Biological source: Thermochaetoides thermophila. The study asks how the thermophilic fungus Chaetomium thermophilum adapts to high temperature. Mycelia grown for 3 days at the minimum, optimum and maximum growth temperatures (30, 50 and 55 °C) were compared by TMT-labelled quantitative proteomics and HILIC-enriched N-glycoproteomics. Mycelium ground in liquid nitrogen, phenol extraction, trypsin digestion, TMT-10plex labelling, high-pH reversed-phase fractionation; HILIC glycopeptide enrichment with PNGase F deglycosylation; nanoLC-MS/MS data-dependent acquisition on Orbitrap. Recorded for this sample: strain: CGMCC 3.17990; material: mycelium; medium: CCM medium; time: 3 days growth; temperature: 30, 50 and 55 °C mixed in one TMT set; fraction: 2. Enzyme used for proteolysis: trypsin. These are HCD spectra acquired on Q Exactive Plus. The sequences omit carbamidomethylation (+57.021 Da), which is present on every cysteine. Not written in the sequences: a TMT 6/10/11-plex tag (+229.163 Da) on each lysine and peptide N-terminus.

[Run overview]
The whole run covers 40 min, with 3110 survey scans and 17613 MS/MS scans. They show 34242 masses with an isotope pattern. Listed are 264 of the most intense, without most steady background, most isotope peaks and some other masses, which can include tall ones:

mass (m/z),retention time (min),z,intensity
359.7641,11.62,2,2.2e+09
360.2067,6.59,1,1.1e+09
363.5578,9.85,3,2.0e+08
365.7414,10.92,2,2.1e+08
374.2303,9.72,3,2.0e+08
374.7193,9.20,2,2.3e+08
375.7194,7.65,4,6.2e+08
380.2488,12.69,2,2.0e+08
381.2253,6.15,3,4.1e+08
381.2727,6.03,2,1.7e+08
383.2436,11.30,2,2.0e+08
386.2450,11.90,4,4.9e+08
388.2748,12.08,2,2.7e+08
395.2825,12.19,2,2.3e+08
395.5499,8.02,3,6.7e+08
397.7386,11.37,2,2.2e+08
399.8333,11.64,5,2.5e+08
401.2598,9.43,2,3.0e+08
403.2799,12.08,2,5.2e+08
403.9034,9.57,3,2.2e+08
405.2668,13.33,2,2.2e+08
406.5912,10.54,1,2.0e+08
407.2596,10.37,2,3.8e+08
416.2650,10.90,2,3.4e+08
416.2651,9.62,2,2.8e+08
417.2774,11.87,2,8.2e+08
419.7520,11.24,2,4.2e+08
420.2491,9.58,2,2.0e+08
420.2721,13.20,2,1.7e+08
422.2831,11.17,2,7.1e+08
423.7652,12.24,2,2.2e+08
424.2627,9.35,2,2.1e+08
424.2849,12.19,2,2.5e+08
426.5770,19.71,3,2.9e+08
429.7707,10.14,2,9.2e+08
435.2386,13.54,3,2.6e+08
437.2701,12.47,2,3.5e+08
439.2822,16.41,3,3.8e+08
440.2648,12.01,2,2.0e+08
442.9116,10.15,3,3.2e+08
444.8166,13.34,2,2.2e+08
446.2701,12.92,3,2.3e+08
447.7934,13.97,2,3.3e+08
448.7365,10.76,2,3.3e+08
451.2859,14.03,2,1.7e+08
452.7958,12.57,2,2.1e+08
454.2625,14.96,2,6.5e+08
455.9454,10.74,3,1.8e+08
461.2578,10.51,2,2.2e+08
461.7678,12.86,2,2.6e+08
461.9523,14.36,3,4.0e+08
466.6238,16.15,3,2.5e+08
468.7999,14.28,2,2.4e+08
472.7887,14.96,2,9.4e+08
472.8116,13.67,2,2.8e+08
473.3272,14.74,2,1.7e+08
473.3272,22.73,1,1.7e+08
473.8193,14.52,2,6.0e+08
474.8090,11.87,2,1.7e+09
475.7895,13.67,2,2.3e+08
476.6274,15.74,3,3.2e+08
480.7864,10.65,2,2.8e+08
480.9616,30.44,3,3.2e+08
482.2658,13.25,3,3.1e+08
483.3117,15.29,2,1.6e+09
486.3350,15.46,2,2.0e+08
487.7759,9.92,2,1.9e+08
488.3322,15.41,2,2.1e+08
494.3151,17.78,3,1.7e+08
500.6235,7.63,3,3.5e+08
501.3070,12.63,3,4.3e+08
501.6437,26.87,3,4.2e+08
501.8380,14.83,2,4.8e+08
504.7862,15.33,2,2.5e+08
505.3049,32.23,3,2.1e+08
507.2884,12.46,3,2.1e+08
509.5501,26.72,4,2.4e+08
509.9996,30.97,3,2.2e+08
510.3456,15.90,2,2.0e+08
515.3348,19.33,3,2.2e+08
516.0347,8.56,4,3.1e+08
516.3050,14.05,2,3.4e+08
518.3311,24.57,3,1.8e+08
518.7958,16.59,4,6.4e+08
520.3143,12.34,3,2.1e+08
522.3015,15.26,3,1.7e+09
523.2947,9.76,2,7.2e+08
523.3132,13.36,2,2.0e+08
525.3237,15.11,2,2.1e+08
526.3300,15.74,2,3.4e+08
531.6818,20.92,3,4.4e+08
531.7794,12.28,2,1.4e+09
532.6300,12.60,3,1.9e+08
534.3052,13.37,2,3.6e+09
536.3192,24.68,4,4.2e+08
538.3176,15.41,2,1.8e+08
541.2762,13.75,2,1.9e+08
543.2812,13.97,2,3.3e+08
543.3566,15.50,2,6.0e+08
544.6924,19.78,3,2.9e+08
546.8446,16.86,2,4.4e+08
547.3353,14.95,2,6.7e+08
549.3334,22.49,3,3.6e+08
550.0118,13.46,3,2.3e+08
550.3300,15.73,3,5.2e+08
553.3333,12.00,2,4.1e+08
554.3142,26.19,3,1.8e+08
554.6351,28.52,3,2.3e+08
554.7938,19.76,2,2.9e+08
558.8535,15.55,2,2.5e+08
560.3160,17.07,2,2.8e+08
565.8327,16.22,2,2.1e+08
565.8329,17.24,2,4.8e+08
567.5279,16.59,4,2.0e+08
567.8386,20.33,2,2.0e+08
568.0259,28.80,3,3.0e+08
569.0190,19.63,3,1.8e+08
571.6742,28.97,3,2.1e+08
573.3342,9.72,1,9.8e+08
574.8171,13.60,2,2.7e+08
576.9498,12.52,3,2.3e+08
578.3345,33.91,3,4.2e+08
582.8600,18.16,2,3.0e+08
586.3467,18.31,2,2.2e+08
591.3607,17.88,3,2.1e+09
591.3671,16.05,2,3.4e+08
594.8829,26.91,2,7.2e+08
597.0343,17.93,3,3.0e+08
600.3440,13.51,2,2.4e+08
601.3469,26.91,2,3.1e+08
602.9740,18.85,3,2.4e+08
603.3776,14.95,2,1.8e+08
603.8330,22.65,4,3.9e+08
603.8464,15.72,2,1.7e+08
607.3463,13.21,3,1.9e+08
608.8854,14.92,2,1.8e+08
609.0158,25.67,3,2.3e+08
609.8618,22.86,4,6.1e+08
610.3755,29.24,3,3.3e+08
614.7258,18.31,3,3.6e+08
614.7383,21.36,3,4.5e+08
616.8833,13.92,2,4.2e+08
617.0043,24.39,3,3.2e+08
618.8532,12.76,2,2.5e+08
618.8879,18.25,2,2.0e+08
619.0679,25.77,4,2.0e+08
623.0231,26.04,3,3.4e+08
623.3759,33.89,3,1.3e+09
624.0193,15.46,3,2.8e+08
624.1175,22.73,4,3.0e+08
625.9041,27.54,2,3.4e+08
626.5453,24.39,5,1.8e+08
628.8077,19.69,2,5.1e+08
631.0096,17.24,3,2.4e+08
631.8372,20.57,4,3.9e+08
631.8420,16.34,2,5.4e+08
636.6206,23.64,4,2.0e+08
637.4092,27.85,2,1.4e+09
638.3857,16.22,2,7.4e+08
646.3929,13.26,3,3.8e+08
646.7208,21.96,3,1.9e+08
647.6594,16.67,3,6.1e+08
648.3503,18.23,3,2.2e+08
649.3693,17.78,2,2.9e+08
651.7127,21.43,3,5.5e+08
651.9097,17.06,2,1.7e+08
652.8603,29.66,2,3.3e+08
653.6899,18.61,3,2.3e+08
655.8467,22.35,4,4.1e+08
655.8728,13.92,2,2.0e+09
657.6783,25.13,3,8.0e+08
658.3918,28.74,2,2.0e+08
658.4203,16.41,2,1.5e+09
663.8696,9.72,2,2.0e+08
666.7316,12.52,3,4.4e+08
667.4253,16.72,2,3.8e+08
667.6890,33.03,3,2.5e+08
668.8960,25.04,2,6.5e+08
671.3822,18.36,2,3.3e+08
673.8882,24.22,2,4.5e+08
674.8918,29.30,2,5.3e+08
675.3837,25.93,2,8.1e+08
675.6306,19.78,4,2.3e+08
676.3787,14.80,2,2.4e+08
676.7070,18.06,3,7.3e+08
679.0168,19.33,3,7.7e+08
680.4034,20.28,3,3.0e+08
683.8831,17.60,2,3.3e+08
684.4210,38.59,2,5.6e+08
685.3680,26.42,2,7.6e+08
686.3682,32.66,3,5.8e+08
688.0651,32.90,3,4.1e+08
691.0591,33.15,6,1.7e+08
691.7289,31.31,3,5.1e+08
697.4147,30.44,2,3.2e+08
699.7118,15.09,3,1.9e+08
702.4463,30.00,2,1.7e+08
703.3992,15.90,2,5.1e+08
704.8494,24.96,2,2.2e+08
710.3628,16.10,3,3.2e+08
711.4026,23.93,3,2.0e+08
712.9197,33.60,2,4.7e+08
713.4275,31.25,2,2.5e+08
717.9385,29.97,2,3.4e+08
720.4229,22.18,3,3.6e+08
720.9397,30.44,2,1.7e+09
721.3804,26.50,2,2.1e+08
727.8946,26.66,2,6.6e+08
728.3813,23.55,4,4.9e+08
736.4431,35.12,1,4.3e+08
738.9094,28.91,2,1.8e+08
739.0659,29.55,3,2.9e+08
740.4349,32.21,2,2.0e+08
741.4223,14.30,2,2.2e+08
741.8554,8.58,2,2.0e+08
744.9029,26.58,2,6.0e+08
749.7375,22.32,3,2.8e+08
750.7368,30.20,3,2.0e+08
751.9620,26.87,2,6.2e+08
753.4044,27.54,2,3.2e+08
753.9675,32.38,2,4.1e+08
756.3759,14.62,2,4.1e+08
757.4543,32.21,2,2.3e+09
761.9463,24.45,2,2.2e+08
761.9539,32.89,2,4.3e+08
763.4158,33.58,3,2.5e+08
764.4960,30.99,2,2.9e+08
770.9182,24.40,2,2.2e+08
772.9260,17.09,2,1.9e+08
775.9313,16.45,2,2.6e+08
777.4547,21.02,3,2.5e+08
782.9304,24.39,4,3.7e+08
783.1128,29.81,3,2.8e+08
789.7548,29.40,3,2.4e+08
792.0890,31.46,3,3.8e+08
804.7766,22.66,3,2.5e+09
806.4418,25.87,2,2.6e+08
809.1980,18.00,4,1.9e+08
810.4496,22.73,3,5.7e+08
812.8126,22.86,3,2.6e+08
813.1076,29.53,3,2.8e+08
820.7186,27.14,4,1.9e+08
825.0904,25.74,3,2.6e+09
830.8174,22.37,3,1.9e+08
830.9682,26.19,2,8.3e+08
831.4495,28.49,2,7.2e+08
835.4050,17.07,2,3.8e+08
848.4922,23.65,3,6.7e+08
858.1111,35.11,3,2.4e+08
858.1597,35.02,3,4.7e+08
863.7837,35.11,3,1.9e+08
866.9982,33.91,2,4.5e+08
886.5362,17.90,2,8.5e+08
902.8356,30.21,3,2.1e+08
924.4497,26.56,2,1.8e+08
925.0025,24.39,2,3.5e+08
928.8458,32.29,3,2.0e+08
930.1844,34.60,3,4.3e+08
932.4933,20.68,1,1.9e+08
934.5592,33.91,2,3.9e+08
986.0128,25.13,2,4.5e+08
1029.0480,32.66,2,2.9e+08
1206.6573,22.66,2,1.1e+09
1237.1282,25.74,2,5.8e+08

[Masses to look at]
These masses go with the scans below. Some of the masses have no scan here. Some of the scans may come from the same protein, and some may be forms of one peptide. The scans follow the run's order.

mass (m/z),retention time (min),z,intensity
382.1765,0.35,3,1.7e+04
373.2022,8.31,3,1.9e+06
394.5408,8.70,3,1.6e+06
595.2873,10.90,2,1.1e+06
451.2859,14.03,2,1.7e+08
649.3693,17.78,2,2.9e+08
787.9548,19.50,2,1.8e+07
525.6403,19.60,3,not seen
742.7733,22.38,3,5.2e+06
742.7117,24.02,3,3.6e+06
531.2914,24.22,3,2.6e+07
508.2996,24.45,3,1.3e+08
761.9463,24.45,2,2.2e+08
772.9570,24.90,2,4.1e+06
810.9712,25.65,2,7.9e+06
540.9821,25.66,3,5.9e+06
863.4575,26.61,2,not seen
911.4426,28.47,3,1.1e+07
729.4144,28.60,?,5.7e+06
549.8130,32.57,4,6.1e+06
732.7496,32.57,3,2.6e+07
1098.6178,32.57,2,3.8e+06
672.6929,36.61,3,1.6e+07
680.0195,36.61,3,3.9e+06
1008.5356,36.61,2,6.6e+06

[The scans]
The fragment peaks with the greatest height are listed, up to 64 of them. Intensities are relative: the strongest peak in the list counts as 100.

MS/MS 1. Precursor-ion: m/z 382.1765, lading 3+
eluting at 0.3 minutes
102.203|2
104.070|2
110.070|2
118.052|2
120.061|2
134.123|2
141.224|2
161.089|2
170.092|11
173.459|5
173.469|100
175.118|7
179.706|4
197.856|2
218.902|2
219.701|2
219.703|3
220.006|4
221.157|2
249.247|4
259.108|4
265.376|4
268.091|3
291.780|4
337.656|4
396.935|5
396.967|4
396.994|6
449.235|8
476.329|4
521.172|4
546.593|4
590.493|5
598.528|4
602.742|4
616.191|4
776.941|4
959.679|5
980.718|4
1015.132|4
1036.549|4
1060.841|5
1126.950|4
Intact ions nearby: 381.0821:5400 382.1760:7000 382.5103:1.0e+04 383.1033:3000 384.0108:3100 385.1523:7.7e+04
Call: no reliable match

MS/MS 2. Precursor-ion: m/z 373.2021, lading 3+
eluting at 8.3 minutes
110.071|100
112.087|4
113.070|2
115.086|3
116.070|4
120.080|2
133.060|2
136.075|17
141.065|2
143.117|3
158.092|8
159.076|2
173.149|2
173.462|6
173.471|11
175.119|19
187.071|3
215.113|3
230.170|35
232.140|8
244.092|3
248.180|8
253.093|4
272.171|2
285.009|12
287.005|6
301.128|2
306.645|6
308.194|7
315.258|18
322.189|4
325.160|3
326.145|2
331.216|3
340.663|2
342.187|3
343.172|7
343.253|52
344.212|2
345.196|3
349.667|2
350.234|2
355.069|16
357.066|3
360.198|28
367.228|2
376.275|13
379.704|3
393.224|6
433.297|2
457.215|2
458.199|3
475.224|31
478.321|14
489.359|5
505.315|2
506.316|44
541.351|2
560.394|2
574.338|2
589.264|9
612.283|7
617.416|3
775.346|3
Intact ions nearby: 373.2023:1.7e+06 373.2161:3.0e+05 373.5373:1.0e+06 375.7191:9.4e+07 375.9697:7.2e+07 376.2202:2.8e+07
Call: LYHDQGR
Match probability: 0.99
Explained peaks:
- y1, 175.119
- y2, 232.140
- y3, 360.198
- y4, 475.224
- y5, 612.283
- y5(2+), 306.645
- y6, 775.346
- b1, 343.253
- b2, 506.316
- b3(2+), 322.189
- b4(2+), 379.704
- y1-17, 158.092
- y2-17, 215.113
- y3-18, 342.187
- y3-17, 343.172
- y4-18, 457.215
- y4-17, 458.199
- a1, 315.258
- a2, 478.321
- int(DQ), 244.092
- int(HD), 253.093
- int(YH), 301.128
- immonium H, 110.071
- immonium R-17, 112.087
- immonium Y, 136.075
- intact tag, 230.170

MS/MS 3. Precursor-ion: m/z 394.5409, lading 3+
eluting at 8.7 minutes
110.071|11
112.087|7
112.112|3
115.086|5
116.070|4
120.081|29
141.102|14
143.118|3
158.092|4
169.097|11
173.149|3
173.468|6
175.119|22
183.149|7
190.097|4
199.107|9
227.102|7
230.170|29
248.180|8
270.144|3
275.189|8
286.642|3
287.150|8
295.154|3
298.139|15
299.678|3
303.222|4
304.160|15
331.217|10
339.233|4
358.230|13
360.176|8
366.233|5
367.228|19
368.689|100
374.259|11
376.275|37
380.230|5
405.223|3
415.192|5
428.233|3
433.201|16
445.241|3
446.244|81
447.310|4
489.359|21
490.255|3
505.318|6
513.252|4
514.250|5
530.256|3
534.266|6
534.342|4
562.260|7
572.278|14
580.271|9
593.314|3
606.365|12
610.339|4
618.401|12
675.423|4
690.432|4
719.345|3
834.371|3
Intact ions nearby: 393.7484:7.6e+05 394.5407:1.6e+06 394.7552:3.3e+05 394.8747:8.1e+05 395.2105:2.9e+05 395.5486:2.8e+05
Call: TDFREER
Match probability: 0.95
Explained peaks:
- y1, 175.119
- y2, 304.160
- y3, 433.201
- y4(2+), 295.154
- y5(2+), 368.689
- b1, 331.217
- b2, 446.244
- b3, 593.314
- y1-17, 158.092
- y3-18, 415.192
- y4-17, 572.278
- y4-17(2+), 286.642
- y5-17, 719.345
- y5-17(2+), 360.176
- y6-17, 834.371
- b2-18, 428.233
- a1, 303.222
- int(FREE), 562.260
- immonium R-17, 112.087
- immonium F, 120.081
- intact tag, 230.170

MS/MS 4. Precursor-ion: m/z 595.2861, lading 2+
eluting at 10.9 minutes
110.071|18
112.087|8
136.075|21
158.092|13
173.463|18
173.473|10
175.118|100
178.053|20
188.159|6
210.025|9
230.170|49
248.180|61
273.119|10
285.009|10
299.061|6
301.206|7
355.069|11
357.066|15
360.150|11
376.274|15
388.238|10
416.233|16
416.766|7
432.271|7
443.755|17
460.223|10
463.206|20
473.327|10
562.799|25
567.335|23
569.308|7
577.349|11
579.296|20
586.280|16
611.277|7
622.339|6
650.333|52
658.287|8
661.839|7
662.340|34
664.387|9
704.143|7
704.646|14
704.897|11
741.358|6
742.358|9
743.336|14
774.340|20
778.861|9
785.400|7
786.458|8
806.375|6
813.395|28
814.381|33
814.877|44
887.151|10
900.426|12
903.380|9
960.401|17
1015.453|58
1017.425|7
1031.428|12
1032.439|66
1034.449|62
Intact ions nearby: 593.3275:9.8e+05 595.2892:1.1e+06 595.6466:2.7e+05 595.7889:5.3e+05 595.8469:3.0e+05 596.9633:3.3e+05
Call: GEYAYSDR
Match probability: 0.99
Explained peaks:
- y1, 175.118
- y5, 611.277
- y6, 774.340
- y7, 903.380
- b2, 416.233
- b3, 579.296
- b4, 650.333
- b5, 813.395
- b6, 900.426
- b7, 1015.453
- y1-17, 158.092
- y2-17, 273.119
- y3-17, 360.150
- a2, 388.238
- a4, 622.339
- a5, 785.400
- precursor-18(2+), 586.280
- immonium R-17, 112.087
- immonium Y, 136.075
- intact tag, 230.170

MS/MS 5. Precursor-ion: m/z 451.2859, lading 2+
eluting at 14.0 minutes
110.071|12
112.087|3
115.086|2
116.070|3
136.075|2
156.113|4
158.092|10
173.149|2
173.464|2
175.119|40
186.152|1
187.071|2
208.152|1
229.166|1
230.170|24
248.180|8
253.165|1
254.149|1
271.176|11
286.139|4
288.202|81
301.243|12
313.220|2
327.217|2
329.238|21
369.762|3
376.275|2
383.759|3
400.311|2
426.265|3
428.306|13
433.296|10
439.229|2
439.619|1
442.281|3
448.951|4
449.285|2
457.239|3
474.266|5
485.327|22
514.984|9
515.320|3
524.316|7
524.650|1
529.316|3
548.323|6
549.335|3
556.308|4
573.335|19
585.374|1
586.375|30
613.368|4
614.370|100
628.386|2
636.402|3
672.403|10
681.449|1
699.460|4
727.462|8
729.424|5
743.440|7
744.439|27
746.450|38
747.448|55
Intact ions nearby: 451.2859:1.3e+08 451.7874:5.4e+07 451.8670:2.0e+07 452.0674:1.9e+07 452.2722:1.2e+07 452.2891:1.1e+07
Call: unidentified

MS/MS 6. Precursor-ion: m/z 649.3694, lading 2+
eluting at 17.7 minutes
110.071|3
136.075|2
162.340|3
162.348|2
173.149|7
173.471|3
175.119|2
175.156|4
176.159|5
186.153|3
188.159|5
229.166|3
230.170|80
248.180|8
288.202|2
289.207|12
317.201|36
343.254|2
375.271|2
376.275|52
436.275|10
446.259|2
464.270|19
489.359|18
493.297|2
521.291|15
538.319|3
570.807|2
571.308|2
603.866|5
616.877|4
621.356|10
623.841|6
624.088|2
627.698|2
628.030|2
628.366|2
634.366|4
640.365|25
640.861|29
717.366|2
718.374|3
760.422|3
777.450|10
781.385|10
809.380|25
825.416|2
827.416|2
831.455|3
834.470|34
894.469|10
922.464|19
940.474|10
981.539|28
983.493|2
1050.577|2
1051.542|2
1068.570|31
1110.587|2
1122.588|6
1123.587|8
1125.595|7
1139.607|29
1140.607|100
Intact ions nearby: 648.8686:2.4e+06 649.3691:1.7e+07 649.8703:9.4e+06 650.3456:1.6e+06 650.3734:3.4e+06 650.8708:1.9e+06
Call: SFGQCIK
Match probability: 0.95
Explained peaks:
- y1, 376.275
- y2, 489.359
- y4, 777.450
- y5, 834.470
- y6, 981.539
- b1, 317.201
- b2, 464.270
- b3, 521.291
- b5, 809.380
- b6, 922.464
- y4-17, 760.422
- b2-18, 446.259
- a1, 289.207
- a2, 436.275
- a3, 493.297
- a5, 781.385
- a6, 894.469
- precursor-18(2+), 640.365
- precursor-17(2+), 640.861
- intact tag, 230.170

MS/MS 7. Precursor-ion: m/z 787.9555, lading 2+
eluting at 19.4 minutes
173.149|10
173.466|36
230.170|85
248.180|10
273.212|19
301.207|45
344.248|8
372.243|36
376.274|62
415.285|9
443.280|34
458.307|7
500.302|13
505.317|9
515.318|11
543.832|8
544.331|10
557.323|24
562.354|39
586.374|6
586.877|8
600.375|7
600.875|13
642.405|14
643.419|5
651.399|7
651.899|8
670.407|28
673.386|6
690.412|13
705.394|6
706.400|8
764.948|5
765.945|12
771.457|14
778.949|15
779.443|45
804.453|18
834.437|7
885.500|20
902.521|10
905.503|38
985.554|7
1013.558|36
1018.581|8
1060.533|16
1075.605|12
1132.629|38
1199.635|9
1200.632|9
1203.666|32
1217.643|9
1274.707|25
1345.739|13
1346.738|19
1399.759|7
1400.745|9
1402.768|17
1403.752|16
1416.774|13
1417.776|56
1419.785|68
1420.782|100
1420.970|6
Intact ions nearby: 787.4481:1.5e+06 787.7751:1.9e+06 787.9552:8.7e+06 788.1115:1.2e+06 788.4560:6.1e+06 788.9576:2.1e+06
Call: AAAGGITNQWK
Match probability: 0.99
Explained peaks:
- y1, 376.274
- y2, 562.354
- y3, 690.412
- y4, 804.453
- y5, 905.503
- y6, 1018.581
- y7, 1075.605
- y8, 1132.629
- y9, 1203.666
- y10, 1274.707
- b1, 301.207
- b2, 372.243
- b3, 443.280
- b4, 500.302
- b5, 557.323
- b6, 670.407
- b7, 771.457
- b8, 885.500
- b9, 1013.558
- b10, 1199.635
- y3-17, 673.386
- a1, 273.212
- a2, 344.248
- a3, 415.285
- a9, 985.554
- precursor-18(2+), 778.949
- precursor-17(2+), 779.443
- intact tag, 230.170
- b10 M+1, 1200.632

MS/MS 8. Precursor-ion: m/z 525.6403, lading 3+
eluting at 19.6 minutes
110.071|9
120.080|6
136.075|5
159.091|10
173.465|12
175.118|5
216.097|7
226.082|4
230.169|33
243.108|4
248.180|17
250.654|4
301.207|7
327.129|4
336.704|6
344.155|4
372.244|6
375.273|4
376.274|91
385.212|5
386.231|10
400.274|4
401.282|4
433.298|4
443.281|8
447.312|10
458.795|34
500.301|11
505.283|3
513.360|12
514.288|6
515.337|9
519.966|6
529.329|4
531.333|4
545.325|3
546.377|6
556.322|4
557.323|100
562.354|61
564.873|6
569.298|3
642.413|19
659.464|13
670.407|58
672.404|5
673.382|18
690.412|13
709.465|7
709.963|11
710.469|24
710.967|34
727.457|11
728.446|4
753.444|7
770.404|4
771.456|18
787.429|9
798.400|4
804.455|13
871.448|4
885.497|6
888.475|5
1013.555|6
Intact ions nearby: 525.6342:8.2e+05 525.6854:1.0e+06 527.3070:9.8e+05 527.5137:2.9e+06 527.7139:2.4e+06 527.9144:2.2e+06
The same neutral mass as scan 7, in a different charge state and at about the same time. Recurring here: scan 7's b6, b7, b8, b9, y1, y2, y3 and y4.
Call: AAAGGITNQWK
Match probability: 0.99
Explained peaks:
- y1, 376.274
- y2, 562.354
- y3, 690.412
- y4, 804.455
- b1, 301.207
- b2, 372.244
- b3, 443.281
- b4, 500.301
- b5, 557.323
- b6, 670.407
- b7, 771.456
- b8, 885.497
- b9, 1013.555
- y2-17, 545.325
- y3-18, 672.404
- y3-17, 673.382
- y4-17, 787.429
- y5-17, 888.475
- b7-18, 753.444
- a5, 529.329
- a6, 642.413
- precursor-17(3+), 519.966
- int(TN), 216.097
- int(NQ), 243.108
- int(TNQ), 344.155
- immonium W, 159.091
- intact tag, 230.169

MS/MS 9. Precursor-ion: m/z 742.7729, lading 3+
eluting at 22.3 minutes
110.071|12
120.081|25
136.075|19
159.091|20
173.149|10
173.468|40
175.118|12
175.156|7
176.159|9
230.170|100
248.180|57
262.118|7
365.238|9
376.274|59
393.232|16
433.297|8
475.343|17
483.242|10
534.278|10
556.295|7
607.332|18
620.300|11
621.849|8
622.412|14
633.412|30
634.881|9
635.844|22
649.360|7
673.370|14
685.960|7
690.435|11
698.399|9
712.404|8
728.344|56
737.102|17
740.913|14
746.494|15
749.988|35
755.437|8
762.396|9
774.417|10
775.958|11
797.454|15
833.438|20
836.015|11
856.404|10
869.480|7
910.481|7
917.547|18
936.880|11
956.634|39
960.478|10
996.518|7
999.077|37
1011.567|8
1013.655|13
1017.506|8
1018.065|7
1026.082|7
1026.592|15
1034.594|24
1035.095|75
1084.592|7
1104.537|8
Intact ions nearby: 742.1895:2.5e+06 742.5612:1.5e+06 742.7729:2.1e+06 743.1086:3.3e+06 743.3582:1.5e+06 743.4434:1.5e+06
Call: no reliable match

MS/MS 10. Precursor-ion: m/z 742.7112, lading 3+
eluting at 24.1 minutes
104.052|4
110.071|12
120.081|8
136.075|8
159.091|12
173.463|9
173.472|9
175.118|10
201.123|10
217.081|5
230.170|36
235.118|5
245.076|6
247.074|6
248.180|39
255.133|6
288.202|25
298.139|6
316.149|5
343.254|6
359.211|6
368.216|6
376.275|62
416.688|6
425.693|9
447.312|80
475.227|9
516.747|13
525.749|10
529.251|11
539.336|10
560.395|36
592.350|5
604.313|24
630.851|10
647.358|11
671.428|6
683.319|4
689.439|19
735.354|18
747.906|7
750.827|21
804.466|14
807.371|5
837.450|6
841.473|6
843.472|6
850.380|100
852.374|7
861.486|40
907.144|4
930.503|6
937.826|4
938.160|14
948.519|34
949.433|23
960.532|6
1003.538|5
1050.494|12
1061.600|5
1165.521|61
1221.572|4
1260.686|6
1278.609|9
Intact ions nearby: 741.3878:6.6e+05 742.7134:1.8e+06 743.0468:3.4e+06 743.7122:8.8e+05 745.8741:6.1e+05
Call: ESGTMDVTDLSGDELAK
Match probability: 0.99
Explained peaks:
- y1, 376.275
- y2, 447.312
- y3, 560.395
- y4, 689.439
- y5, 804.466
- y6, 861.486
- y7, 948.519
- y8, 1061.600
- b1, 359.211
- b4, 604.313
- b5, 735.354
- b6, 850.380
- b8, 1050.494
- b9, 1165.521
- b10, 1278.609
- y4-18, 671.428
- y6-18, 843.472
- y7-18, 930.503
- int(VT), 201.123
- int(TD), 217.081
- int(DE), 245.076
- int(MD), 247.074
- int(DVT-18), 298.139
- int(DVT), 316.149
- immonium M, 104.052
- intact tag, 230.170

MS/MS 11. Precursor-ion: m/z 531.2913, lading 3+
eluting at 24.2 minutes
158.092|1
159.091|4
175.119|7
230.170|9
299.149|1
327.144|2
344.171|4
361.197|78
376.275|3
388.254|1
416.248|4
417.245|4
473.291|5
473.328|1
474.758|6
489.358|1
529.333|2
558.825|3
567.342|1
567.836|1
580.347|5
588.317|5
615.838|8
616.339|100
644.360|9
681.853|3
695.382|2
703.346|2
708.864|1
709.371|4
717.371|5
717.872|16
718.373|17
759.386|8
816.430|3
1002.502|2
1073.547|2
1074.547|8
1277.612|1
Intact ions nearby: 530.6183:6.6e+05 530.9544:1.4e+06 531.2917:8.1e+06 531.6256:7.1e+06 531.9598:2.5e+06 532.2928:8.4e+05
Call: WLDDKDWR
Match probability: 0.99
Explained peaks:
- y1, 175.119
- y2, 361.197
- y4(2+), 417.245
- y5(2+), 474.758
- b1, 416.248
- b2, 529.333
- b3, 644.360
- b4, 759.386
- b5(2+), 558.825
- b6(2+), 616.339
- b7(2+), 709.371
- y1-17, 158.092
- y2-17, 344.171
- a1, 388.254
- int(DK), 473.291
- int(DDK), 588.317
- int(DDKD), 703.346
- immonium W, 159.091
- intact tag, 230.170

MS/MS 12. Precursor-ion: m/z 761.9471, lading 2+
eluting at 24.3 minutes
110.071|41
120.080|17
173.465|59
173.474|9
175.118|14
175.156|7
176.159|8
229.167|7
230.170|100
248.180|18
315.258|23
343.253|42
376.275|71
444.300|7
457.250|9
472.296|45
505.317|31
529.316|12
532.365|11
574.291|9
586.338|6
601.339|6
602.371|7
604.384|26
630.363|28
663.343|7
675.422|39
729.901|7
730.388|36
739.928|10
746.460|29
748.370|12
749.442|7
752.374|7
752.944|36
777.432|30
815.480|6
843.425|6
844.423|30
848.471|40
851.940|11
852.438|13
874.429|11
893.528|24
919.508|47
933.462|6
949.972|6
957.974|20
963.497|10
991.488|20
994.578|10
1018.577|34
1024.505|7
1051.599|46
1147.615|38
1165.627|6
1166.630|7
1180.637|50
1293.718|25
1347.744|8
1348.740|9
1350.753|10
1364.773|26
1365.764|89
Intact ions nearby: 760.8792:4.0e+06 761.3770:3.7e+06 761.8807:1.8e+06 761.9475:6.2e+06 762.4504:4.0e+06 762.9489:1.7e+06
Call: LEGTFAAVEK
Match probability: 0.99
Explained peaks:
- y1, 376.275
- y2, 505.317
- y3, 604.384
- y4, 675.422
- y5, 746.460
- y6, 893.528
- y7, 994.578
- y8, 1051.599
- y9, 1180.637
- b1, 343.253
- b2, 472.296
- b3, 529.316
- b4, 630.363
- b5, 777.432
- b6, 848.471
- b7, 919.508
- b8, 1018.577
- b9, 1147.615
- a1, 315.258
- a2, 444.300
- a4, 602.371
- a5, 749.442
- precursor-18(2+), 752.944
- immonium F, 120.080
- intact tag, 230.170

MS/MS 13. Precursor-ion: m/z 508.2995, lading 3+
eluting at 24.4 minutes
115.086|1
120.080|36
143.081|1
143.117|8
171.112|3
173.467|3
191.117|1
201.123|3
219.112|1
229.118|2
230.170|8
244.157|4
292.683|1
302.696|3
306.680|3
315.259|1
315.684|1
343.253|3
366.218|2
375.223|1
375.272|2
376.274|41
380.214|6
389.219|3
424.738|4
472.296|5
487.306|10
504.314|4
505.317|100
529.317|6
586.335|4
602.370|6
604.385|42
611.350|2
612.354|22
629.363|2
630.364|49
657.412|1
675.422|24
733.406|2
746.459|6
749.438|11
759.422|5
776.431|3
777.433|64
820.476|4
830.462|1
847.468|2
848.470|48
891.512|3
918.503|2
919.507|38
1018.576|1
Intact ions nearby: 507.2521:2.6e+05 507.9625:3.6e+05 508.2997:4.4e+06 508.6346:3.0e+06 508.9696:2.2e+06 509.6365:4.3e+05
Same neutral mass as scan 12, at another charge and at about the same time. Recurring here: scan 12's b6, b7, b8, y1, y2, y3, y4 and y5.
Call: LEGTFAAVEK
Match probability: 0.99
Explained peaks:
- y1, 376.274
- y2, 505.317
- y3, 604.385
- y3(2+), 302.696
- y4, 675.422
- y5, 746.459
- b1, 343.253
- b2, 472.296
- b3, 529.317
- b4, 630.364
- b5, 777.433
- b6, 848.470
- b7, 919.507
- b8, 1018.576
- y2-18, 487.306
- y2-18(2+), 244.157
- y4-18, 657.412
- b4-18, 612.354
- b5-18, 759.422
- b6-18, 830.462
- a1, 315.259
- a4, 602.370
- a5, 749.438
- a6, 820.476
- a7, 891.512
- int(AA-28), 115.086
- int(AA), 143.081
- int(AV-28), 143.117
- int(AV), 171.112
- int(FA-28), 191.117
- int(VE-28), 201.123
- int(FA), 219.112
- int(VE), 229.118
- int(FAAV), 389.219
- immonium F, 120.080
- intact tag, 230.170

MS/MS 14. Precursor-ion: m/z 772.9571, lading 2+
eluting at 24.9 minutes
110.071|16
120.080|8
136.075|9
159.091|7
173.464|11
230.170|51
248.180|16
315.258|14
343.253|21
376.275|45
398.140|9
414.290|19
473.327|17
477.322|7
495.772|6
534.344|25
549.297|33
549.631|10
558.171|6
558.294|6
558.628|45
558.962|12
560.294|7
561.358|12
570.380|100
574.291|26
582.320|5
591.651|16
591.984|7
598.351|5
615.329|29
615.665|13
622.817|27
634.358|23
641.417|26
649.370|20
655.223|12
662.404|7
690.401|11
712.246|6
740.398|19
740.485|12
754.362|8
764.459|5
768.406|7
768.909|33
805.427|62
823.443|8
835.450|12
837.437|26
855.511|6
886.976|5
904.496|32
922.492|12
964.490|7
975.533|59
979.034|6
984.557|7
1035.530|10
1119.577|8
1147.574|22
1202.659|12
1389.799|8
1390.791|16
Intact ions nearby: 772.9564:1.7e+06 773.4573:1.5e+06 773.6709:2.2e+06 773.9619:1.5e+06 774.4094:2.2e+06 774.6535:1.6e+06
Call: IAFEDVAPPK
Match probability: 0.99
Explained peaks:
- y1, 376.275
- y2, 473.327
- y3, 570.380
- y4, 641.417
- y5, 740.485
- y6, 855.511
- y7, 984.557
- y9, 1202.659
- b1, 343.253
- b2, 414.290
- b3, 561.358
- b4, 690.401
- b5, 805.427
- b6, 904.496
- b7, 975.533
- a1, 315.258
- a4, 662.404
- immonium F, 120.080
- intact tag, 230.170

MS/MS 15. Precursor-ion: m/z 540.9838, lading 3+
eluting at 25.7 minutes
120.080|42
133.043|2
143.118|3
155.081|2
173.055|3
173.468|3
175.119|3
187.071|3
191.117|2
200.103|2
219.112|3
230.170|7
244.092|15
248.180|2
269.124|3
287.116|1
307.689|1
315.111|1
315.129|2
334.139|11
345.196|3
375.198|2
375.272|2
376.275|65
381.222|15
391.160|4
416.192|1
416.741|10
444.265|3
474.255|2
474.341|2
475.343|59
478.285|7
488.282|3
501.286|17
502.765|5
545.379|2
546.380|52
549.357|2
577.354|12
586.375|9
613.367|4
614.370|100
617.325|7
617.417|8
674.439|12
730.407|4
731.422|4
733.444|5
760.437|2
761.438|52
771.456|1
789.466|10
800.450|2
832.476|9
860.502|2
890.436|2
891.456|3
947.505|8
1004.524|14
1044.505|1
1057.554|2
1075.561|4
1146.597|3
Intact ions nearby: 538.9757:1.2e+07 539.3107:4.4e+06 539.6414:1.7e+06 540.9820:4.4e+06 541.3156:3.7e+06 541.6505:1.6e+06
Call: DVGLFADGAAVK
Match probability: 0.99
Explained peaks:
- y1, 376.275
- y2, 475.343
- y3, 546.380
- y4, 617.417
- y5, 674.439
- y6, 789.466
- y7, 860.502
- b1, 345.196
- b2, 444.265
- b3, 501.286
- b4, 614.370
- b5, 761.438
- b6, 832.476
- b7, 947.505
- b8, 1004.524
- b9, 1075.561
- b10, 1146.597
- y6-18, 771.456
- b9-18, 1057.554
- a4, 586.375
- a5, 733.444
- int(DG), 173.055
- int(AD), 187.071
- int(FA-28), 191.117
- int(GAA), 200.103
- int(FA), 219.112
- int(ADG), 244.092
- int(ADGA), 315.129
- int(FAD), 334.139
- int(FADG), 391.160
- immonium F, 120.080
- intact tag, 230.170

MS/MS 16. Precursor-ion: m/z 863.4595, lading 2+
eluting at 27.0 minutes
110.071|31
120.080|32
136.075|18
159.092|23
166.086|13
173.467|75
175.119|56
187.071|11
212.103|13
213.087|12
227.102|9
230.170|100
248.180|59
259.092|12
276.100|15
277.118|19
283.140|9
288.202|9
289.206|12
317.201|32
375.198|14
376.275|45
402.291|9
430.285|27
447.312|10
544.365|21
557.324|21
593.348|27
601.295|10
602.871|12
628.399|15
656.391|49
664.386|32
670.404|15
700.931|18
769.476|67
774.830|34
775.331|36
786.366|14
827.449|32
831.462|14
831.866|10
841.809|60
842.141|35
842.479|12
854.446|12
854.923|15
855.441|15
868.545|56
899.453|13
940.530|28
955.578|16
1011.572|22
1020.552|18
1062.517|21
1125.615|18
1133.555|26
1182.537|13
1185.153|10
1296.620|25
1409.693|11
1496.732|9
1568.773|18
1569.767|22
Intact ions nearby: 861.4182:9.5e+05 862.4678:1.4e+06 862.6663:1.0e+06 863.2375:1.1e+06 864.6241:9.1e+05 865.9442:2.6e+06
Call: SLYAYLANPEAER
Match probability: 0.90
Explained peaks:
- y1, 175.119
- y3, 375.198
- y5, 601.295
- y7, 786.366
- y8, 899.453
- y9, 1062.517
- y10, 1133.555
- y11, 1296.620
- y12, 1409.693
- b1, 317.201
- b2, 430.285
- b3, 593.348
- b4, 664.386
- b5, 827.449
- b6, 940.530
- b7, 1011.572
- b8, 1125.615
- a1, 289.206
- a2, 402.291
- precursor-18(2+), 854.446
- int(ANP), 283.140
- immonium Y, 136.075
- intact tag, 230.170

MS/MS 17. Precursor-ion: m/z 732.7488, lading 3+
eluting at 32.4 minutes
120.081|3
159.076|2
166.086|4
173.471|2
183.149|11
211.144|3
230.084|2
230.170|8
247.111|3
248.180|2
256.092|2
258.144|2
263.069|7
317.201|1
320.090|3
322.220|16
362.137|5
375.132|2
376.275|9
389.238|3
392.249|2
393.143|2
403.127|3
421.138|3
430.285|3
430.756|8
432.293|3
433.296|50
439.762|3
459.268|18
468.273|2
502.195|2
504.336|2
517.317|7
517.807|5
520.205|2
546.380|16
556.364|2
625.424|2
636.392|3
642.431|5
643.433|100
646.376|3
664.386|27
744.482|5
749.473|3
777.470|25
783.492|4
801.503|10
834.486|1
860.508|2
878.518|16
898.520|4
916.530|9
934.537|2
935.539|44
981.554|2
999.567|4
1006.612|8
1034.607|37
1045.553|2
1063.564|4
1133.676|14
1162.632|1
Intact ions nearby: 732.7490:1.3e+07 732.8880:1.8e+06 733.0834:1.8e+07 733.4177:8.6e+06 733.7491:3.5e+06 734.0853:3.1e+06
Call: SLSFITGVVM[+15.9949]DGTPIGK
Match probability: 0.99
Explained peaks:
- y1, 376.275
- y2, 433.296
- y3, 546.380
- y4, 643.433
- y4(2+), 322.220
- y5, 744.482
- y6, 801.503
- y7, 916.530
- y8, 1063.564
- y9, 1162.632
- b1, 317.201
- b2, 430.285
- b3, 517.317
- b4, 664.386
- b5, 777.470
- b6, 878.518
- b7, 935.539
- b8, 1034.607
- b9, 1133.676
- y4-18, 625.424
- y6-18, 783.492
- y6-18(2+), 392.249
- y7-18, 898.520
- y8-64, 999.567
- y8-18, 1045.553
- b4-18, 646.376
- b6-18, 860.508
- a4, 636.392
- a5, 749.473
- a8, 1006.612
- int(TG), 159.076
- int(PI-28), 183.149
- int(PI), 211.144
- int(VM[+15.9949]), 247.111
- int(TGV), 258.144
- int(M[+15.9949]D), 263.069
- int(M[+15.9949]DG), 320.090
- int(VM[+15.9949]D), 362.137
- int(M[+15.9949]DGT), 421.138
- immonium F, 120.081
- intact tag, 230.170

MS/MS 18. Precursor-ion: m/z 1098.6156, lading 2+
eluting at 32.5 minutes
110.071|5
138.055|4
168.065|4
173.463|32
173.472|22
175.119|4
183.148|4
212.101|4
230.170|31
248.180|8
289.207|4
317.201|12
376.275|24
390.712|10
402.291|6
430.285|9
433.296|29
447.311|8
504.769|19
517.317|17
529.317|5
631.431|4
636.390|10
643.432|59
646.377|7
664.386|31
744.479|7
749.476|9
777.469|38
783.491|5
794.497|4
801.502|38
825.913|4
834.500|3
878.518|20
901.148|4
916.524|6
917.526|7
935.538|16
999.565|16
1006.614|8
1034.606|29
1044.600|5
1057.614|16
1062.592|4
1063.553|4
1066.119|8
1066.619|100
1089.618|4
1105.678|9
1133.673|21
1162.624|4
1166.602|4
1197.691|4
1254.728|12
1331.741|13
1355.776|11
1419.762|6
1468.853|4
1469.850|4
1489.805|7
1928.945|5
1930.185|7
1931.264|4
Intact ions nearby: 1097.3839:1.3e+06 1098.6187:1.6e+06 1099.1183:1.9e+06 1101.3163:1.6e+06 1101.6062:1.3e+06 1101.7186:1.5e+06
The same neutral mass as scan 17, in a different charge state and at about the same time. Recurring here: that scan's y1, y2, y4, y5, y6, y7, y8 and y9.
Call: SLSFITGVVM[+15.9949]DGTPIGK
Match probability: 0.99
Explained peaks:
- y1, 376.275
- y2, 433.296
- y4, 643.432
- y5, 744.479
- y6, 801.502
- y7, 916.524
- y8, 1063.553
- y9, 1162.624
- y12, 1419.762
- b1, 317.201
- b2, 430.285
- b3, 517.317
- b4, 664.386
- b5, 777.469
- b6, 878.518
- b7, 935.538
- b8, 1034.606
- b9, 1133.673
- y6-18, 783.491
- y8-64, 999.565
- y11-64, 1254.728
- y12-64, 1355.776
- y13-64, 1468.853
- b4-18, 646.377
- b7-18, 917.526
- b11-64, 1331.741
- b13-64, 1489.805
- a1, 289.207
- a2, 402.291
- a4, 636.390
- a5, 749.476
- a8, 1006.614
- a9, 1105.678
- precursor-64(2+), 1066.619
- precursor-18(2+), 1089.618
- intact tag, 230.170
- y13-64 M+1, 1469.850

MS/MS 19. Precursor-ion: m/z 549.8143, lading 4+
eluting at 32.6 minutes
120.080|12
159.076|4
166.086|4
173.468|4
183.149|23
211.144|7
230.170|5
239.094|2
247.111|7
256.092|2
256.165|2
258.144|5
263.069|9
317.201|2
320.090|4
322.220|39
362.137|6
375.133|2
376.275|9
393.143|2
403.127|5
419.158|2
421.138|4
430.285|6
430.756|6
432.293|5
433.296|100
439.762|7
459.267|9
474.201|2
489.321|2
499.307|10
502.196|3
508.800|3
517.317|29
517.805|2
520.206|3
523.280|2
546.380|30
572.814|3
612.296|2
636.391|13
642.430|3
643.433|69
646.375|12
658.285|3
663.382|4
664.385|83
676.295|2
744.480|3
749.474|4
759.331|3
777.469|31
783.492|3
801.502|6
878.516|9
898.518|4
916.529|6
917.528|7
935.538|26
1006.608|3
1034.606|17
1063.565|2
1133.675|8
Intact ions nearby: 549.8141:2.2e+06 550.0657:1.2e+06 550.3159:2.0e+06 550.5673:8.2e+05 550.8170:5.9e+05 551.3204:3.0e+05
Same neutral mass as scan 17, at another charge and at about the same time. Shared peaks include scan 17's y2, y3, y4, y4(2+), y5, y6, y7 and y8.
Call: SLSFITGVVM[+15.9949]DGTPIGK
Match probability: 0.99
Explained peaks:
- y1, 376.275
- y2, 433.296
- y3, 546.380
- y4, 643.433
- y4(2+), 322.220
- y5, 744.480
- y6, 801.502
- y7, 916.529
- y8, 1063.565
- b1, 317.201
- b2, 430.285
- b3, 517.317
- b4, 664.385
- b5, 777.469
- b6, 878.516
- b7, 935.538
- b8, 1034.606
- b9, 1133.675
- y6-18, 783.492
- y7-18, 898.518
- y8-18(2+), 523.280
- y9-18(2+), 572.814
- b3-18, 499.307
- b4-18, 646.375
- b7-18, 917.528
- a3, 489.321
- a4, 636.391
- a5, 749.474
- a8, 1006.608
- int(TG), 159.076
- int(PI-28), 183.149
- int(PI), 211.144
- int(VM[+15.9949]), 247.111
- int(GVV), 256.165
- int(TGV), 258.144
- int(M[+15.9949]D), 263.069
- int(M[+15.9949]DG), 320.090
- int(VM[+15.9949]D), 362.137
- int(VM[+15.9949]DG), 419.158
- int(M[+15.9949]DGT), 421.138
- immonium F, 120.080
- intact tag, 230.170

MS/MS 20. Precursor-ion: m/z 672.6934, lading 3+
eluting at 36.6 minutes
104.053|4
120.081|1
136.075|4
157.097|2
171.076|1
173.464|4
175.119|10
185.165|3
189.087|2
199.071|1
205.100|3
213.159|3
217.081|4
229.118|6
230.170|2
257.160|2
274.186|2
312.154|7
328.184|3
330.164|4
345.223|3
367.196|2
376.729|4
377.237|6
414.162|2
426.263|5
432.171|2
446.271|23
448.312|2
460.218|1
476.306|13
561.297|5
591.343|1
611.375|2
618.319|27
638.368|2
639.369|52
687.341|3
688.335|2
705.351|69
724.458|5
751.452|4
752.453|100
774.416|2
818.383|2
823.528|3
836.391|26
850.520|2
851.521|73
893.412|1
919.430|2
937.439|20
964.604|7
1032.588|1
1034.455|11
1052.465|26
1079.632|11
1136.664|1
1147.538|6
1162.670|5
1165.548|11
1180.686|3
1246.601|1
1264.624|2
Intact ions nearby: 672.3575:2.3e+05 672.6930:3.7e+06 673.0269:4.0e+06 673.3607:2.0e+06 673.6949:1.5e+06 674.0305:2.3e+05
Call: FVYLVLDTMSGDTAVR
Match probability: 0.99
Explained peaks:
- y1, 175.119
- y2, 274.186
- y3, 345.223
- y4, 446.271
- y5, 561.297
- y6, 618.319
- y7, 705.351
- y8, 836.391
- y9, 937.439
- y10, 1052.465
- y11, 1165.548
- y12, 1264.624
- b1, 377.237
- b2, 476.306
- b3, 639.369
- b4, 752.453
- b5, 851.521
- b6, 964.604
- b7, 1079.632
- b8, 1180.686
- y2-17, 257.160
- y7-18, 687.341
- y8-18, 818.383
- y9-18, 919.430
- y9-18(2+), 460.218
- y10-18, 1034.455
- y11-18, 1147.538
- y12-18, 1246.601
- b8-18, 1162.670
- a2, 448.312
- a3, 611.375
- a4, 724.458
- a5, 823.528
- int(LV-28), 185.165
- int(DT-28), 189.087
- int(DT-18), 199.071
- int(LV), 213.159
- int(DT), 217.081
- int(LD), 229.118
- int(LDT-18), 312.154
- int(VLD), 328.184
- int(LDT), 330.164
- immonium M, 104.053
- immonium F, 120.081
- immonium Y, 136.075
- intact tag, 230.170

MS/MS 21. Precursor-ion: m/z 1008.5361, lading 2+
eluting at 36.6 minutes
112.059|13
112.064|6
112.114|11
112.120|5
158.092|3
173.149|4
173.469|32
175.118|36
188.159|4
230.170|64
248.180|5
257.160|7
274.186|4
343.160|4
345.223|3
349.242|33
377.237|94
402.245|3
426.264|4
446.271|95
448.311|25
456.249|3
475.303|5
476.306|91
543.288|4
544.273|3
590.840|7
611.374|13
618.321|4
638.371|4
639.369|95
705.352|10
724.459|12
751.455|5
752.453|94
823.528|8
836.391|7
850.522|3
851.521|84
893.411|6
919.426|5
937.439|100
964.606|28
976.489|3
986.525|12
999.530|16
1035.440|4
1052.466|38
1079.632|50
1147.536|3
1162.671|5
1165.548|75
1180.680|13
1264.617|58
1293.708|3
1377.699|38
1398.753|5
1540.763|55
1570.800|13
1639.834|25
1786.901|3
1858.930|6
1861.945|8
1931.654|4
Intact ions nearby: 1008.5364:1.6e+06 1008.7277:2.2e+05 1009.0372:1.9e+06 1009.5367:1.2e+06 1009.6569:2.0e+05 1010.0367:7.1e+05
The same neutral mass as scan 20, in a different charge state and at about the same time. Recurring here: that scan's y4, y6, y7, y8, y9, y10, y11 and y12.
Call: FVYLVLDTMSGDTAVR
Match probability: 0.99
Explained peaks:
- y1, 175.118
- y2, 274.186
- y3, 345.223
- y4, 446.271
- y6, 618.321
- y7, 705.352
- y8, 836.391
- y9, 937.439
- y10, 1052.466
- y11, 1165.548
- y12, 1264.617
- y13, 1377.699
- y14, 1540.763
- y15, 1639.834
- b1, 377.237
- b2, 476.306
- b3, 639.369
- b4, 752.453
- b5, 851.521
- b6, 964.606
- b7, 1079.632
- b8, 1180.680
- b10, 1398.753
- b12, 1570.800
- y1-17, 158.092
- y2-17, 257.160
- y5-18, 543.288
- y5-17, 544.273
- y9-18, 919.426
- y10-17, 1035.440
- y11-18, 1147.536
- b8-18, 1162.671
- b9-18, 1293.708
- a1, 349.242
- a2, 448.311
- a3, 611.374
- a4, 724.459
- a5, 823.528
- precursor-18(2+), 999.530
- intact tag, 230.170

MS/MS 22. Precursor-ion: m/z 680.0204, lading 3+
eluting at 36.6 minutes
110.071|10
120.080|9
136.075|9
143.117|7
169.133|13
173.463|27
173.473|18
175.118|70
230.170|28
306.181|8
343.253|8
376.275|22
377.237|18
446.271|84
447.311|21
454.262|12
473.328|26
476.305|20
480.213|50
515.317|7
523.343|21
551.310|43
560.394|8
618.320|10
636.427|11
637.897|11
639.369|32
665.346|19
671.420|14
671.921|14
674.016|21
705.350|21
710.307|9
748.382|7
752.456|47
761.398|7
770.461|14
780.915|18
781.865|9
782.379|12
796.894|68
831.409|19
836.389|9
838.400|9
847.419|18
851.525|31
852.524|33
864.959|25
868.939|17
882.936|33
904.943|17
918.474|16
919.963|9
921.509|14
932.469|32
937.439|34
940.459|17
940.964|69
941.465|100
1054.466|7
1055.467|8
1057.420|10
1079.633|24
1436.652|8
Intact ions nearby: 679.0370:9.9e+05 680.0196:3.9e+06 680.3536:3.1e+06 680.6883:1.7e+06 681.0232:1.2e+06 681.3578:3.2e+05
Relative to scan 20, the neutral mass is about 21.98 Da heavier. Shared peaks include scan 20's b4, b5, y1, y4, y6, y7, y8 and y9.
Call: FVYLVLDTMSGDTAVR plus a sodium ion in place of a proton (+21.982 Da), site not determined
Match probability: 0.90
Explained peaks:
- y1, 175.118
- y4, 446.271
- y6, 618.320
- y7, 705.350
- y8, 836.389
- y9, 937.439
- y15(2+), 831.409
- b1, 377.237
- b2, 476.305
- b3, 639.369
- b4, 752.456
- b5, 851.525
- y10-17, 1057.420
- precursor-18(3+), 674.016
- immonium F, 120.080
- immonium Y, 136.075
- intact tag, 230.170
- b5 M+1, 852.524

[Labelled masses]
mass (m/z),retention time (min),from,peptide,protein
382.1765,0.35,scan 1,unassigned,-
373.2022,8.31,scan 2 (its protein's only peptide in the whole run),LYHDQGR,Cell cycle control protein (G0S730) (rests on one peptide)
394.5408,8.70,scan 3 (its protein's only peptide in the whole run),TDFREER,Vacuolar import and degradation protein 21 (G0SFN4) (rests on one peptide)
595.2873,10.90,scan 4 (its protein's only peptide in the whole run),GEYAYSDR,NUP85 (rests on one peptide)
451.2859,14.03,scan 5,unassigned,-
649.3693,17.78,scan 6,SFGQCIK,Neutral ceramidase (G0SA72)
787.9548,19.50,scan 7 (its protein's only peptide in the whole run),AAAGGITNQWK,NAD-dependent epimerase/dehydratase domain-containing protein (G0SA86) (rests on one peptide)
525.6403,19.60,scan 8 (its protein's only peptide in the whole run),AAAGGITNQWK,NAD-dependent epimerase/dehydratase domain-containing protein (G0SA86) (rests on one peptide)
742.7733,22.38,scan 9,unassigned,-
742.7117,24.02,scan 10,ESGTMDVTDLSGDELAK,Threonine dehydratase (G0SAX5)
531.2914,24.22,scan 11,WLDDKDWR,Neutral ceramidase (G0SA72)
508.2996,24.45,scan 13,LEGTFAAVEK,Neutral ceramidase (G0SA72)
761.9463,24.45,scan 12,LEGTFAAVEK,Neutral ceramidase (G0SA72)
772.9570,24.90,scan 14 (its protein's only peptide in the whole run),IAFEDVAPPK,Calcium-transporting ATPase (G0SBD2) (rests on one peptide)
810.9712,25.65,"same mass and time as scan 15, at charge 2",DVGLFADGAAVK,Threonine dehydratase (G0SAX5)
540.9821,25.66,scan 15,DVGLFADGAAVK,Threonine dehydratase (G0SAX5)
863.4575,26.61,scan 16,SLYAYLANPEAER,Neutral ceramidase (G0SA72)
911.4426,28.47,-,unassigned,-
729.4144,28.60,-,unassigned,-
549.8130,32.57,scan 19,SLSFITGVVM[+15.9949]DGTPIGK,Neutral ceramidase (G0SA72)
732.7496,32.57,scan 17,SLSFITGVVM[+15.9949]DGTPIGK,Neutral ceramidase (G0SA72)
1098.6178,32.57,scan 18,SLSFITGVVM[+15.9949]DGTPIGK,Neutral ceramidase (G0SA72)
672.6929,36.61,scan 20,FVYLVLDTMSGDTAVR,Neutral ceramidase (G0SA72)
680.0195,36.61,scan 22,FVYLVLDTMSGDTAVR with a sodium ion in place of a proton (+21.982 Da); the site is not settled,Neutral ceramidase (G0SA72)
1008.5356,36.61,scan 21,FVYLVLDTMSGDTAVR,Neutral ceramidase (G0SA72)

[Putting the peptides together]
- Scans 6, 11, 12, 13, 16, 17, 18, 19, 20, 21 and 22: 6 peptides of Neutral ceramidase (CTHT_0041230, G0SA72, Chaetomium thermophilum). These scans cover residues 113-128, 220-232, 613-636, 663-672 and 683-690 of its 751 residues.
- Scans 10 and 15: 2 peptides of Threonine dehydratase (CTHT_0048140, G0SAX5, Chaetomium thermophilum). These scans cover residues 296-307 and 469-485 of its 583 residues.